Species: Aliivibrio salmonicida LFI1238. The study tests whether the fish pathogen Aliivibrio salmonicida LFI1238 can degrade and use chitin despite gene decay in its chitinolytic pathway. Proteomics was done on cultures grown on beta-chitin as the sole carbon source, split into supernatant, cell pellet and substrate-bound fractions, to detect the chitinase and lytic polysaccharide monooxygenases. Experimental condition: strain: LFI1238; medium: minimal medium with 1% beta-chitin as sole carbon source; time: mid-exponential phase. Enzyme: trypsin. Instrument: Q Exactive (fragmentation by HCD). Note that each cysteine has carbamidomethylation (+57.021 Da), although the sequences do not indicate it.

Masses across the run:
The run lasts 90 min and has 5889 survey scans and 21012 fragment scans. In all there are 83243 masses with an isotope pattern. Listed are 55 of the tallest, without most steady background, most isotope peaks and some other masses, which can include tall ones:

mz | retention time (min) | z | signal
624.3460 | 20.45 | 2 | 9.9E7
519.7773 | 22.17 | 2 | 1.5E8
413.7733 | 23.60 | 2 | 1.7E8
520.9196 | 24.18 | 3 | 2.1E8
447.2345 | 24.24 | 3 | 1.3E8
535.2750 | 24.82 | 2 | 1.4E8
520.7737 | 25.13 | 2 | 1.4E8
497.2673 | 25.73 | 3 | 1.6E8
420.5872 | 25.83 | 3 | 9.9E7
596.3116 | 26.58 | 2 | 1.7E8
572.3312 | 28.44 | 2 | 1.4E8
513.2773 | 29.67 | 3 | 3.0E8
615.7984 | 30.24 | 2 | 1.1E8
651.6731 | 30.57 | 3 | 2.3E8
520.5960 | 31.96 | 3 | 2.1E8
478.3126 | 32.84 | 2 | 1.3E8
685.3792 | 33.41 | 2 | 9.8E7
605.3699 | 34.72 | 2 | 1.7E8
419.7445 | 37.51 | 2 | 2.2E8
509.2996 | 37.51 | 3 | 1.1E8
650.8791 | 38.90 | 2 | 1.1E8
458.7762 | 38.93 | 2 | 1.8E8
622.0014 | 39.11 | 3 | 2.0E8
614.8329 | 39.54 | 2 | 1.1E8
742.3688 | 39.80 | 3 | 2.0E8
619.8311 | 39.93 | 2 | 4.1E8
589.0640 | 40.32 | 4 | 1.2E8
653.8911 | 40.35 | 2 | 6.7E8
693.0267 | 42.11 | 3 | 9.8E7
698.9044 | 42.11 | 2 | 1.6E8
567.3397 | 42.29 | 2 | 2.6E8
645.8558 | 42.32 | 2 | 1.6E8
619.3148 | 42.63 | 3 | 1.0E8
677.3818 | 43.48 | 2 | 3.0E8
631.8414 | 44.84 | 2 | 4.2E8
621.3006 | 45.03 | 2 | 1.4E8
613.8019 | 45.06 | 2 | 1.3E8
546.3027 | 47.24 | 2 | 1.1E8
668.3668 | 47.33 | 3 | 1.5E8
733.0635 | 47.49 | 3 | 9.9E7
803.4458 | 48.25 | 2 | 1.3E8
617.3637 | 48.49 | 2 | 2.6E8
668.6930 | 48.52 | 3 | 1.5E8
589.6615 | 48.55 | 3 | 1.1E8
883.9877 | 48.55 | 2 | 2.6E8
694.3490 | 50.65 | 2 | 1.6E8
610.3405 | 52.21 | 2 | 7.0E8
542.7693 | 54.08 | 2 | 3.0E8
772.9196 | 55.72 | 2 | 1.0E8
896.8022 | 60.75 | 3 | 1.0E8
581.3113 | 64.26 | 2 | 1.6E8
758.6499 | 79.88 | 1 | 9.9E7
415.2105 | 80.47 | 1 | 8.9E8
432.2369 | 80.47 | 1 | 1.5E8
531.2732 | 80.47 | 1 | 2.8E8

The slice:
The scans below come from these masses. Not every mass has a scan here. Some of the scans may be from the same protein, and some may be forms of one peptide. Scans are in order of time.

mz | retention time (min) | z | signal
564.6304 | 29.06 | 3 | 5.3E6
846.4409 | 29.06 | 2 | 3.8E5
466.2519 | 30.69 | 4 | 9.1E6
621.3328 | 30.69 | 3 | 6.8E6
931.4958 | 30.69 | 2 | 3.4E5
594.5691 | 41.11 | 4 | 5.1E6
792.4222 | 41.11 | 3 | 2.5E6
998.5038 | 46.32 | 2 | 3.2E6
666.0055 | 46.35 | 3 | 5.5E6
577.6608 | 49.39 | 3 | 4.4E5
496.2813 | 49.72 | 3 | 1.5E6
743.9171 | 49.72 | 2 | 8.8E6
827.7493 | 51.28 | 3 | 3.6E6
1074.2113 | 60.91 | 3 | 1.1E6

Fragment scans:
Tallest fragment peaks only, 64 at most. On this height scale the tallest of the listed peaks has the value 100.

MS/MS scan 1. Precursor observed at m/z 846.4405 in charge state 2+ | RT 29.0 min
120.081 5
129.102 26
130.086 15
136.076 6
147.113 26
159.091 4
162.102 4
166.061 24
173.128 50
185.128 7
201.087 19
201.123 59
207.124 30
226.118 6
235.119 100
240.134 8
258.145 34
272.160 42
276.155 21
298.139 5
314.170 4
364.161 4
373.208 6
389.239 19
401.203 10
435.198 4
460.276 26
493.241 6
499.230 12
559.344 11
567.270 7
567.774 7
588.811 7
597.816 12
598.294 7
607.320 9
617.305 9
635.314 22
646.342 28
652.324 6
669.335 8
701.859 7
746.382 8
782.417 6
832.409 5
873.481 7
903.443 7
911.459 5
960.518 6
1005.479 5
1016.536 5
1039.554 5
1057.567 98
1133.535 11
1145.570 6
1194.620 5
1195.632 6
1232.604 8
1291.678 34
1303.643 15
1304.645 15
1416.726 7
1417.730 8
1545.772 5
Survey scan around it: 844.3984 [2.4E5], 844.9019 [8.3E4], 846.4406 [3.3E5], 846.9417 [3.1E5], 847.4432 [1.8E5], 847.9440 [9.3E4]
Assignments: 129.102 [y1-H2O], 130.086 [y1-NH3], 147.113 [y1], 159.091 [Imm-W], 173.128 [a2], 185.128 [int. LA], 201.087 [int. AE], 201.123 [b2], 207.124 [int. PH-CO], 235.119 [int. PH], 258.145 [y2-H2O], 272.160 [b3], 276.155 [y2], 298.139 [int. AEP], 314.170 [int. LAE], 364.161 [int. EPH], 373.208 [a4], 389.239 [y3], 401.203 [b4], 435.198 [int. AEPH], 460.276 [y4], 499.230 [int. PSWQ], 559.344 [y5], 567.270 [b10^2], 567.774 [b10^2 M+1], 588.811 [y10-H2O^2], 597.816 [y10^2], 598.294 [int. PSWQV], 607.320 [a6], 617.305 [b6-H2O], 635.314 [b6], 646.342 [y11^2], 652.324 [b12^2], 669.335 [int. PSWQVA], 701.859 [y12-H2O^2], 746.382 [y13^2], 873.481 [y7], 960.518 [y8], 1005.479 [b9], 1039.554 [y9-H2O], 1057.567 [y9], 1133.535 [b10], 1194.620 [y10], 1195.632 [y10 M+1], 1232.604 [b11], 1291.678 [y11], 1303.643 [b12], 1304.645 [b12 M+1], 1416.726 [b13], 1417.730 [b13 M+1], 1545.772 [b14]
Candidate: SLAEPHPSWQVALEK - 0.99
From: Exported protein (VSAL_II0361, B6EQY5)

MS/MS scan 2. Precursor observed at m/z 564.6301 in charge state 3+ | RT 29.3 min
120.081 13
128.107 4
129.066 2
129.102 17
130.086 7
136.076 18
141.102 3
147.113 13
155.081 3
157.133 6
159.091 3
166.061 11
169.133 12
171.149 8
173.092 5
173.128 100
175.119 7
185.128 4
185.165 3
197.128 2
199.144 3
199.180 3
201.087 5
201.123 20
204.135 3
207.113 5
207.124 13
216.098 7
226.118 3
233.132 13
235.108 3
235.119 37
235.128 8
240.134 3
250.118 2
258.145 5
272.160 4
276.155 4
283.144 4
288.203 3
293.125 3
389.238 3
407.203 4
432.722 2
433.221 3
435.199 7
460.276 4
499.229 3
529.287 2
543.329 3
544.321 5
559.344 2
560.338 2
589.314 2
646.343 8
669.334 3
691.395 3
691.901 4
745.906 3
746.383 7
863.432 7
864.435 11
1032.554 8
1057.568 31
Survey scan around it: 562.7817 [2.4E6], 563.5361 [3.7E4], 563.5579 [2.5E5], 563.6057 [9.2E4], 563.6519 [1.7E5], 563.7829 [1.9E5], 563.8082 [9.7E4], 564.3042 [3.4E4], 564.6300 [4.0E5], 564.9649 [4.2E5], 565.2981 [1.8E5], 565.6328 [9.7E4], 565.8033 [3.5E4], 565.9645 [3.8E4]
Same neutral mass as scan 1, in a different charge state and at about the same time. Shared peaks include scan 1's y1, y2, y3, y4, y5, y9, y11^2 and y13^2.
Assignments: 129.102 [y1-H2O], 130.086 [y1-NH3], 147.113 [y1], 157.133 [int. LA-CO], 159.091 [Imm-W], 173.092 [int. AE-CO], 173.128 [a2], 185.128 [int. LA], 201.087 [int. AE], 201.123 [b2], 207.124 [int. PH-CO], 235.119 [int. PH], 258.145 [y2-H2O], 272.160 [b3], 276.155 [y2], 389.238 [y3], 435.199 [int. AEPH], 460.276 [y4], 499.229 [int. PSWQ], 529.287 [y9^2], 559.344 [y5], 646.343 [y11^2], 669.334 [int. PSWQVA], 746.383 [y13^2], 1057.568 [y9]
Candidate: SLAEPHPSWQVALEK - 0.99
From: Exported protein (VSAL_II0361, B6EQY5)

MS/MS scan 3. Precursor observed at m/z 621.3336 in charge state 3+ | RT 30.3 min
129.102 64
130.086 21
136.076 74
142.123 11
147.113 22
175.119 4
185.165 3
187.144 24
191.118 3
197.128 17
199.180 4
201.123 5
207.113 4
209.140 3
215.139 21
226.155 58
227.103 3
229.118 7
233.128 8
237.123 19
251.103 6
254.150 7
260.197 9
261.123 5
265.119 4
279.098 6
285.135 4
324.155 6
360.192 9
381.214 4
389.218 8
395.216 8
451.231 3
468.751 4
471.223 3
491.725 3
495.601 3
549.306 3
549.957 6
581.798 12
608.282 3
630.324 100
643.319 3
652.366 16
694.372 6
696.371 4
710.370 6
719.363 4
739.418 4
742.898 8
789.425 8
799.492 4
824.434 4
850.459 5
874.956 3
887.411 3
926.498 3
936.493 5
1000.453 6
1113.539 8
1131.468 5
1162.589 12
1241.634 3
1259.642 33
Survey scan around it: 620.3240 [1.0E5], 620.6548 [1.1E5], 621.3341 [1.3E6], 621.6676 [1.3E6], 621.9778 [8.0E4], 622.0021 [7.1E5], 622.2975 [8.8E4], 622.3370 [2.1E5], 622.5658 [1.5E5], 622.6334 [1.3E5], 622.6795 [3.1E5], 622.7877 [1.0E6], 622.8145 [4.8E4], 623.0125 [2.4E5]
Assignments: 129.102 [y1-H2O], 130.086 [y1-NH3], 136.076 [Imm-Y], 147.113 [y1], 187.144 [a2], 197.128 [b2-H2O], 215.139 [b2], 226.155 [int. PK], 227.103 [int. PE], 233.128 [int. YP-CO], 237.123 [int. TY-CO], 260.197 [y2], 261.123 [int. YP], 265.119 [int. TY], 285.135 [int. FH], 324.155 [int. PPE], 360.192 [b3-H2O], 389.218 [int. YPK], 395.216 [y7^2], 468.751 [y8^2], 471.223 [int. PPEF], 495.601 [y13^3], 549.306 [int. PKPPE], 549.957 [y14^3], 581.798 [y10^2], 608.282 [int. PPEFH], 630.324 [y11^2], 652.366 [y6], 694.372 [y12^2], 696.371 [int. PKPPEF], 719.363 [b13-H2O^2], 742.898 [y13^2], 789.425 [y7], 824.434 [y14^2], 874.956 [y15^2], 926.498 [b8], 936.493 [y8], 1162.589 [y10], 1241.634 [y11-H2O], 1259.642 [y11]
Candidate: ITYPKPPEFHGTSFLK - 0.99
From: Exported protein (VSAL_II0361, B6EQY5)

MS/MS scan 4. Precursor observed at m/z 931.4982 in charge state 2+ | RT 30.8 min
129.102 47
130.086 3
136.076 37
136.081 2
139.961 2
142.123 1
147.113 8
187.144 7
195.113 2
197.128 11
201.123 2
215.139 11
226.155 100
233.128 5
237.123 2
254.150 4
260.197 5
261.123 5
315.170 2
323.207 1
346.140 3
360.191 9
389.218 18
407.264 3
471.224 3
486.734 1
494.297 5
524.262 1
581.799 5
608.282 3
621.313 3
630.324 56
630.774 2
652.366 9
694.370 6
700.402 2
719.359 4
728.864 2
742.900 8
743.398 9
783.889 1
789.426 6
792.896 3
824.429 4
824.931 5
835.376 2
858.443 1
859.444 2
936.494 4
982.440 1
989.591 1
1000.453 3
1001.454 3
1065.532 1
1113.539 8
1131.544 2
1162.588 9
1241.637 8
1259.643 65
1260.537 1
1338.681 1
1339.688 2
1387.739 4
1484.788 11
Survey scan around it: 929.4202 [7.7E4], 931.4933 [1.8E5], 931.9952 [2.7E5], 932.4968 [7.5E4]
The same neutral mass as scan 3, in a different charge state and at about the same time. The peaks in common include scan 3's y8, y10, y10^2, y11, y11^2, y12^2, y13^2 and y14^2.
Assignments: 129.102 [y1-H2O], 130.086 [y1-NH3], 136.076 [Imm-Y], 147.113 [y1], 187.144 [a2], 195.113 [int. PP], 197.128 [b2-H2O], 215.139 [b2], 226.155 [int. PK], 233.128 [int. YP-CO], 260.197 [y2], 261.123 [int. YP], 323.207 [int. PKP], 360.191 [b3-H2O], 389.218 [int. YPK], 407.264 [y3], 471.224 [int. PPEF], 494.297 [y4], 524.262 [y9-H2O^2], 581.799 [y10^2], 608.282 [int. PPEFH], 621.313 [y11-H2O^2], 630.324 [y11^2], 652.366 [y6], 694.370 [y12^2], 700.402 [b6], 719.359 [b13-H2O^2], 742.900 [y13^2], 743.398 [y13^2 M+1], 789.426 [y7], 792.896 [b14-H2O^2], 824.429 [y14^2], 824.931 [y14^2 M+1], 858.443 [b15^2], 936.494 [y8], 1065.532 [y9], 1162.588 [y10], 1241.637 [y11-H2O], 1259.643 [y11], 1387.739 [y12], 1484.788 [y13]
Candidate: ITYPKPPEFHGTSFLK - 0.99
From: Exported protein (VSAL_II0361, B6EQY5)

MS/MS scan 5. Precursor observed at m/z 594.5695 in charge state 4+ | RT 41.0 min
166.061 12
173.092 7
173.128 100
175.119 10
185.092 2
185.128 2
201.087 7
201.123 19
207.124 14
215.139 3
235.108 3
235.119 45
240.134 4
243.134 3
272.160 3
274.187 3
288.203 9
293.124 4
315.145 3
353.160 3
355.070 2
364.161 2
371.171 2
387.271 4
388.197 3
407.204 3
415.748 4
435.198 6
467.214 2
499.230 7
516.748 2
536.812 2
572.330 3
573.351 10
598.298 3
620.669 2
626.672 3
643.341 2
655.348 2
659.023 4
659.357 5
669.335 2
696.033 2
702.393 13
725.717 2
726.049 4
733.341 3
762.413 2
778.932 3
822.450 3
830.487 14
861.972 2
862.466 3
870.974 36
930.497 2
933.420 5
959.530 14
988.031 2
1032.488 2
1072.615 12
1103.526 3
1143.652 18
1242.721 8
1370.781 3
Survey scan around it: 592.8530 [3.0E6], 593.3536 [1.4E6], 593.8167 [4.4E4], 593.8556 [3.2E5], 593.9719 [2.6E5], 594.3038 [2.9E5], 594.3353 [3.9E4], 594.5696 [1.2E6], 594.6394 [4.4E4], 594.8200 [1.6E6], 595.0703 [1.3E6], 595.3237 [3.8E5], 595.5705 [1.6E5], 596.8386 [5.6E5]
Against scan 2, the neutral mass is about 683.38 Da heavier. Shared peaks include that scan's b2 and b3. Shifted by that mass: scan 2's y1 to 830.487 (y6 here), y2 to 959.530 (y7 here), y3 to 1072.615 (y8 here), y4 to 1143.652 (y9 here), y5 to 1242.721 (y10 here).
Assignments: 173.092 [int. AE-CO], 173.128 [a2], 175.119 [y1], 185.092 [int. PS], 185.128 [int. LA], 201.087 [int. AE], 201.123 [b2], 207.124 [int. PH-CO], 215.139 [int. LE-CO], 235.119 [int. PH], 243.134 [int. LE], 272.160 [b3], 274.187 [y2], 315.145 [int. WQ], 353.160 [int. PSW-H2O], 364.161 [int. EPH], 371.171 [int. PSW], 387.271 [y3], 415.748 [y6^2], 435.198 [int. AEPH], 499.230 [int. PSWQ], 536.812 [y8^2], 572.330 [y9^2], 573.351 [y4], 598.298 [int. PSWQV], 626.672 [y15^3], 659.023 [y16^3], 659.357 [y16^3 M+1], 669.335 [int. PSWQVA], 702.393 [y5], 725.717 [y18^3], 726.049 [y18^3 M+1], 733.341 [int. PHPSWQ], 778.932 [y12^2], 822.450 [y13^2], 830.487 [y6], 861.972 [y14-H2O^2], 862.466 [y14-NH3^2], 870.974 [y14^2], 930.497 [y15-H2O^2], 959.530 [y7], 988.031 [y16^2], 1072.615 [y8], 1143.652 [y9], 1242.721 [y10], 1370.781 [y11]
Candidate: SLAEPHPSWQVALEKEWLVR - 0.99
From: Exported protein (VSAL_II0361, B6EQY5)

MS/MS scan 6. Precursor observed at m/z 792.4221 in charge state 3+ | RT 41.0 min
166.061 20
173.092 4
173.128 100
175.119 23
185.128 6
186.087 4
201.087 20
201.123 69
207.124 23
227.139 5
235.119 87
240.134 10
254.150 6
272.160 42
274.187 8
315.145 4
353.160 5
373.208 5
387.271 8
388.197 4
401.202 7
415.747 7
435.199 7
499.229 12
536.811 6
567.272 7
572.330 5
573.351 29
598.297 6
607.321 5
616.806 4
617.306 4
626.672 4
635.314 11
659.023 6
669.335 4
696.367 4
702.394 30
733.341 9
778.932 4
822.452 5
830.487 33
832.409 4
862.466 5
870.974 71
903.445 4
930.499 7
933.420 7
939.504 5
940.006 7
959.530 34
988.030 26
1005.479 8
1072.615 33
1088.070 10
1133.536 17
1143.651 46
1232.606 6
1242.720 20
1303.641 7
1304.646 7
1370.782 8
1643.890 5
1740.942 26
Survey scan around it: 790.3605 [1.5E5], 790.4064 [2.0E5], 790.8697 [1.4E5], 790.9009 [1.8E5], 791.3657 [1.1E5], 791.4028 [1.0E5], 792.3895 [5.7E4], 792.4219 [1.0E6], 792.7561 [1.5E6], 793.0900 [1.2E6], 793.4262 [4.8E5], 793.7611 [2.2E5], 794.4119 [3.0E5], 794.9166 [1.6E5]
The same neutral mass as scan 5, at another charge and at about the same time. Recurring here: scan 5's y9, y9^2, y10, y11, y12^2, y13^2, y14^2 and y16^2.
Assignments: 173.092 [int. AE-CO], 173.128 [a2], 175.119 [y1], 185.128 [int. LA], 201.087 [int. AE], 201.123 [b2], 207.124 [int. PH-CO], 235.119 [int. PH], 254.150 [b3-H2O], 272.160 [b3], 274.187 [y2], 315.145 [int. WQ], 373.208 [a4], 387.271 [y3], 401.202 [b4], 415.747 [y6^2], 435.199 [int. AEPH], 499.229 [int. PSWQ], 536.811 [y8^2], 567.272 [b10^2], 572.330 [y9^2], 573.351 [y4], 598.297 [int. PSWQV], 607.321 [a6], 616.806 [b11^2], 617.306 [b6-H2O], 635.314 [b6], 669.335 [int. PSWQVA], 702.394 [y5], 733.341 [int. PHPSWQ], 778.932 [y12^2], 822.452 [y13^2], 830.487 [y6], 862.466 [y14-NH3^2], 870.974 [y14^2], 930.499 [y15-H2O^2], 939.504 [y15^2], 940.006 [y15^2 M+1], 959.530 [y7], 988.030 [y16^2], 1005.479 [b9], 1072.615 [y8], 1088.070 [y18^2], 1133.536 [b10], 1143.651 [y9], 1232.606 [b11], 1242.720 [y10], 1303.641 [b12], 1304.646 [b12 M+1], 1370.782 [y11], 1643.890 [y13], 1740.942 [y14]
Candidate: SLAEPHPSWQVALEKEWLVR - 0.99
From: Exported protein (VSAL_II0361, B6EQY5)

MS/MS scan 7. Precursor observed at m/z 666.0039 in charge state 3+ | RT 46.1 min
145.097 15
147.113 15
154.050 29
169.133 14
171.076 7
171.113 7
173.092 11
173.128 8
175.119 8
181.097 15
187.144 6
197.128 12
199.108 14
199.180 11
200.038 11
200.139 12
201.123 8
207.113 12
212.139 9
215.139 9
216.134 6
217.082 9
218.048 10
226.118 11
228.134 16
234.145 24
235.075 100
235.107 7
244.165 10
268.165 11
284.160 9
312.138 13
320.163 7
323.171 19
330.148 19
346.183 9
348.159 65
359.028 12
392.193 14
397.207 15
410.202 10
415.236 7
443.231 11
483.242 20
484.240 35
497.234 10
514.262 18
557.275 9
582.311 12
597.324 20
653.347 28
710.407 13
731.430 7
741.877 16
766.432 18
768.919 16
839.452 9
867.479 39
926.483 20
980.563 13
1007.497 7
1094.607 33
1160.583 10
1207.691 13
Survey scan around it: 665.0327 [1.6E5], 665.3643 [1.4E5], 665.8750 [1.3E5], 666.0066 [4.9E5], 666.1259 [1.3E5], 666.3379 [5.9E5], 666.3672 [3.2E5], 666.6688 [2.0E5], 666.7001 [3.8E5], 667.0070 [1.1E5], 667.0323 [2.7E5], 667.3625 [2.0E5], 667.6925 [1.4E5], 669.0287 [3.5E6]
Assignments: 145.097 [a2], 147.113 [y1], 173.092 [b2], 199.108 [y3^2], 216.134 [y2-H2O], 234.145 [y2], 268.165 [b3-H2O], 323.171 [int. PPQ], 397.207 [y3], 410.202 [int. PPQS], 484.240 [y4], 497.234 [b5-NH3], 514.262 [b5], 557.275 [int. PPQSF], 597.324 [y5], 710.407 [y6], 741.877 [y13^2], 839.452 [y7], 926.483 [y8], 1160.583 [y10]
Candidate: ATLNNPPQSFSELLSYSK - 0.99
From: Exported protein (VSAL_II0361, B6EQY5)
Another precursor seems to contribute: SM[Oxidation]IIPTMINLTIAVHNGR (3+, m/z 666.36): 175.119 [y1], 235.075 [b2], 346.183 [y3], 348.159 [b3], 483.242 [y4], 582.311 [y5], 653.347 [y6], 766.432 [y7], 867.479 [y8], 980.563 [y9], 1094.607 [y10], 1207.691 [y11]

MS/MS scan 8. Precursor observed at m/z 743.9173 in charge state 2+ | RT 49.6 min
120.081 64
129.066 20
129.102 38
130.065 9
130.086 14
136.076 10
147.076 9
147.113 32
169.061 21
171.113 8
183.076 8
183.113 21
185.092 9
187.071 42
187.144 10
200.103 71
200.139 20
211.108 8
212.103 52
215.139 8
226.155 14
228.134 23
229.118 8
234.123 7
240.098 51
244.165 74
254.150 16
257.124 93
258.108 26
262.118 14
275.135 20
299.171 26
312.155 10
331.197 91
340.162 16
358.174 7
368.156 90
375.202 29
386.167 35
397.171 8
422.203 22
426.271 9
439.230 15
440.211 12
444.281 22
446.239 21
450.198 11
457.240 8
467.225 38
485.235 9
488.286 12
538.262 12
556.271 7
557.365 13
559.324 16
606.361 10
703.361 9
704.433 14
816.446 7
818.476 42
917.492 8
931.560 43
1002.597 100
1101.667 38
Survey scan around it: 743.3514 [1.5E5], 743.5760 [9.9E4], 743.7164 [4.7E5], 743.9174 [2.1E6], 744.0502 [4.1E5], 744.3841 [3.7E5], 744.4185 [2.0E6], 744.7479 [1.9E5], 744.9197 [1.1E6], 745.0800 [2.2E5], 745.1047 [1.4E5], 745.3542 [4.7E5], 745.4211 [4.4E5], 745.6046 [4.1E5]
Assignments: 120.081 [Imm-F], 129.066 [int. GA], 129.102 [y1-H2O], 130.086 [y1-NH3], 147.113 [y1], 169.061 [b2-H2O], 171.113 [int. VA], 185.092 [int. SP], 187.071 [b2], 200.103 [int. AQ], 200.139 [int. QV-CO], 226.155 [y2-H2O], 228.134 [int. QV], 234.123 [int. NF-CO], 240.098 [b3-H2O], 244.165 [y2], 257.124 [int. GAQ], 258.108 [b3], 262.118 [int. NF], 299.171 [int. AQV], 331.197 [y3], 358.174 [a4], 368.156 [b4-H2O], 375.202 [int. INF], 386.167 [b4], 426.271 [y4-H2O], 444.281 [y4], 446.239 [int. AINF], 457.240 [a5], 467.225 [b5-H2O], 485.235 [b5], 488.286 [int. INFL], 538.262 [b6-H2O], 556.271 [b6], 557.365 [y5], 606.361 [y11-H2O^2], 704.433 [y6], 818.476 [y7], 931.560 [y8], 1002.597 [y9], 1101.667 [y10]
Candidate: EGAQVAINFLLSPK - 0.99
From: Exported protein (VSAL_II0361, B6EQY5)

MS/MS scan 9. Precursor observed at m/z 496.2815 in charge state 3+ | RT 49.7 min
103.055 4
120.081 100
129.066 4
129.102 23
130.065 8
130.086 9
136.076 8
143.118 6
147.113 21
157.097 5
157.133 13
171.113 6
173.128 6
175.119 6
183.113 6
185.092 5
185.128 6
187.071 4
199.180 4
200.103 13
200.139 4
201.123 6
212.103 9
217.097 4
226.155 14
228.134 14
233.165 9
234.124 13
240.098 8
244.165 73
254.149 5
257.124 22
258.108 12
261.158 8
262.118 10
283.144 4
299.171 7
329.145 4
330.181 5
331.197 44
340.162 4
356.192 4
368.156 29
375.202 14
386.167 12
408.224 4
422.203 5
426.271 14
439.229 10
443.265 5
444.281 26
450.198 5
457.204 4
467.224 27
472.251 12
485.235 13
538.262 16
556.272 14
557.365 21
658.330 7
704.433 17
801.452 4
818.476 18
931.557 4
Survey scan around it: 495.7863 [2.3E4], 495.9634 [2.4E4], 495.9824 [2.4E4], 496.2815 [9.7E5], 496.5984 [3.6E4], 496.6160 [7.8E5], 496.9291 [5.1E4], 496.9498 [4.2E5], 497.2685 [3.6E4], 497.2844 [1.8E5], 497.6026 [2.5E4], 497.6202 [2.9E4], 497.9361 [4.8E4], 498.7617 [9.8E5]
Same neutral mass as scan 8, at another charge and at about the same time. Recurring here: that scan's y1, y2, y3, y4, y5, y6, y7 and y8.
Assignments: 120.081 [Imm-F], 129.066 [int. GA], 129.102 [y1-H2O], 130.086 [y1-NH3], 143.118 [int. VA-CO], 147.113 [y1], 157.097 [y3-H2O^2], 157.133 [int. AI-CO], 171.113 [int. VA], 173.128 [int. LS-CO], 183.113 [int. LS-H2O], 185.092 [int. SP], 185.128 [int. AI], 187.071 [b2], 200.103 [int. AQ], 200.139 [int. QV-CO], 201.123 [int. LS], 226.155 [y2-H2O], 228.134 [int. QV], 233.165 [int. FL-CO], 234.124 [int. NF-CO], 240.098 [b3-H2O], 244.165 [y2], 257.124 [int. GAQ], 258.108 [b3], 261.158 [int. FL], 262.118 [int. NF], 299.171 [int. AQV], 331.197 [y3], 356.192 [int. GAQV], 368.156 [b4-H2O], 375.202 [int. INF], 386.167 [b4], 426.271 [y4-H2O], 444.281 [y4], 467.224 [b5-H2O], 485.235 [b5], 538.262 [b6-H2O], 556.272 [b6], 557.365 [y5], 704.433 [y6], 801.452 [y7-NH3], 818.476 [y7], 931.557 [y8]
Candidate: EGAQVAINFLLSPK - 0.99
From: Exported protein (VSAL_II0361, B6EQY5)

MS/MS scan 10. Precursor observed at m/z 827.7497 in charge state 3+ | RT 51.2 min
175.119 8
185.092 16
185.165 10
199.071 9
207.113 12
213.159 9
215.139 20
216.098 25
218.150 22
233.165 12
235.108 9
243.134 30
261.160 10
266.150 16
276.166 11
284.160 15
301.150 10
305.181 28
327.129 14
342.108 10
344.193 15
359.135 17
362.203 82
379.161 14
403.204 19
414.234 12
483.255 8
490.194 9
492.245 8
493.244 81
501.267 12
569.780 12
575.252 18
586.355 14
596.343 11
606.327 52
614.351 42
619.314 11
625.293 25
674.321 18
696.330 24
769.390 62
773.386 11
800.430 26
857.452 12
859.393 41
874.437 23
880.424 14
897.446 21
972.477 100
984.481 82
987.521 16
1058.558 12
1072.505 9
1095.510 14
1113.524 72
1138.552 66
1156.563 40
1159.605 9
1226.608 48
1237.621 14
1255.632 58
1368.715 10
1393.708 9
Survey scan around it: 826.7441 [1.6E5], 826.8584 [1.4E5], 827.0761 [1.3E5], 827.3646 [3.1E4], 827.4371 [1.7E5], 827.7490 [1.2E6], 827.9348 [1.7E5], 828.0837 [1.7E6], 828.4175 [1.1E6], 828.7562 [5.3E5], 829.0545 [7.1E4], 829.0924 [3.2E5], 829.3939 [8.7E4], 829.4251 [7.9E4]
Assignments: 185.092 [int. PS], 185.165 [int. VL-CO], 213.159 [int. VL], 215.139 [int. LE-CO], 216.098 [int. SQ], 218.150 [y2], 243.134 [int. LE], 266.150 [int. PSV-H2O], 284.160 [int. PSV], 301.150 [b3], 305.181 [y3], 344.193 [y4-H2O], 359.135 [int. WGD], 362.203 [y4], 379.161 [int. SQY], 414.234 [b4], 483.255 [b5-H2O], 492.245 [int. SQYL], 493.244 [y5], 501.267 [b5], 569.780 [b11-H2O^2], 586.355 [a6], 596.343 [b6-H2O], 606.327 [y6], 614.351 [b6], 619.314 [b12-H2O^2], 769.390 [y7], 800.430 [b7], 857.452 [b8], 880.424 [y8-NH3], 897.446 [y8], 972.477 [b9], 984.481 [y9], 1095.510 [y10-H2O], 1113.524 [y10], 1138.552 [b11-H2O], 1156.563 [b11], 1226.608 [y11], 1237.621 [b12-H2O], 1255.632 [b12], 1368.715 [b13]
Candidate: KGDLSIWGDPSVLESQYLMGSAK - 0.99
From: Exported protein (VSAL_II0361, B6EQY5)

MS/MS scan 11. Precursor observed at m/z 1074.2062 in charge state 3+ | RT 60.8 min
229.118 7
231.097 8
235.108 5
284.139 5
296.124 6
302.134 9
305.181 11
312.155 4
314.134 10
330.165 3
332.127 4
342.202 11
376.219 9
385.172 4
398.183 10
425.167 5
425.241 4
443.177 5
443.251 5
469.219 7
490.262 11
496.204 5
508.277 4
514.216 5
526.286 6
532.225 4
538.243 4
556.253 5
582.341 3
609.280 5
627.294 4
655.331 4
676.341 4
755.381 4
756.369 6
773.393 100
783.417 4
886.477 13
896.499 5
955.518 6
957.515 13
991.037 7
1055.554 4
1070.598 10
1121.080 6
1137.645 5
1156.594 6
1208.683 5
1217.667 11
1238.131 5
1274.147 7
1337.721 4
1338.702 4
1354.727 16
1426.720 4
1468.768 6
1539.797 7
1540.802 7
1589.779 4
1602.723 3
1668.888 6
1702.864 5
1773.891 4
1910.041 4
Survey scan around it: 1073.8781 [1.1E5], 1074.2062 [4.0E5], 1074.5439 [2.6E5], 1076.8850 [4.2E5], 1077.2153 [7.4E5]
Assignments: 229.118 [int. VE], 231.097 [int. ET], 235.108 [int. AY], 284.139 [int. PW], 302.134 [int. TEA], 305.181 [y3], 312.155 [int. VET-H2O], 330.165 [int. VET], 332.127 [int. AME], 342.202 [b3], 376.219 [y4], 398.183 [int. PWN], 425.241 [b4-H2O], 443.251 [b4], 469.219 [int. PWNA], 490.262 [y5], 526.286 [b5-H2O], 556.253 [int. PWNAS], 655.331 [b6-H2O], 676.341 [y6], 755.381 [y7-H2O], 756.369 [y7-NH3], 773.393 [y7], 886.477 [y8], 955.518 [y18^2], 957.515 [y9], 991.037 [y19^2], 1055.554 [y20^2], 1070.598 [y10], 1121.080 [y21^2], 1156.594 [y22^2], 1217.667 [y11], 1238.131 [y23^2], 1354.727 [y12], 1668.888 [y15], 1910.041 [y18]
Candidate: LVETTEAYAMEAGALSNIHFLAIPWNASAK as its M+2 isotope - 0.90
From: Exported protein (VSAL_II0361, B6EQY5)

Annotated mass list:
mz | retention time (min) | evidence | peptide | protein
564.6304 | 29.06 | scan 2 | SLAEPHPSWQVALEK | Exported protein (B6EQY5)
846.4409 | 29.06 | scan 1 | SLAEPHPSWQVALEK | Exported protein (B6EQY5)
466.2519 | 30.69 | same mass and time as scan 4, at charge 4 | ITYPKPPEFHGTSFLK | Exported protein (B6EQY5)
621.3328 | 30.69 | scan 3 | ITYPKPPEFHGTSFLK | Exported protein (B6EQY5)
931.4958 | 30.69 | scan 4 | ITYPKPPEFHGTSFLK | Exported protein (B6EQY5)
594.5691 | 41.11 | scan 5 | SLAEPHPSWQVALEKEWLVR | Exported protein (B6EQY5)
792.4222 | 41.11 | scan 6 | SLAEPHPSWQVALEKEWLVR | Exported protein (B6EQY5)
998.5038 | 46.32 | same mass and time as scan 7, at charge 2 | ATLNNPPQSFSELLSYSK | Exported protein (B6EQY5)
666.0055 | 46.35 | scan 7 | ATLNNPPQSFSELLSYSK | Exported protein (B6EQY5)
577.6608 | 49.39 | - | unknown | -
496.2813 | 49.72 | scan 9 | EGAQVAINFLLSPK | Exported protein (B6EQY5)
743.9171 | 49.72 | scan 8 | EGAQVAINFLLSPK | Exported protein (B6EQY5)
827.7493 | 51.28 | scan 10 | KGDLSIWGDPSVLESQYLMGSAK | Exported protein (B6EQY5)
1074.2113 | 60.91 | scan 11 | LVETTEAYAMEAGALSNIHFLAIPWNASAK as its M+2 isotope | Exported protein (B6EQY5)

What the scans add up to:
- Scans 1, 2, 3, 4, 5, 6, 7, 8, 9, 10 and 11: 7 peptides of Exported protein (VSAL_II0361, B6EQY5). These scans cover residues 160-177, 183-198, 281-324, 329-351 and 358-377 of its 380 residues.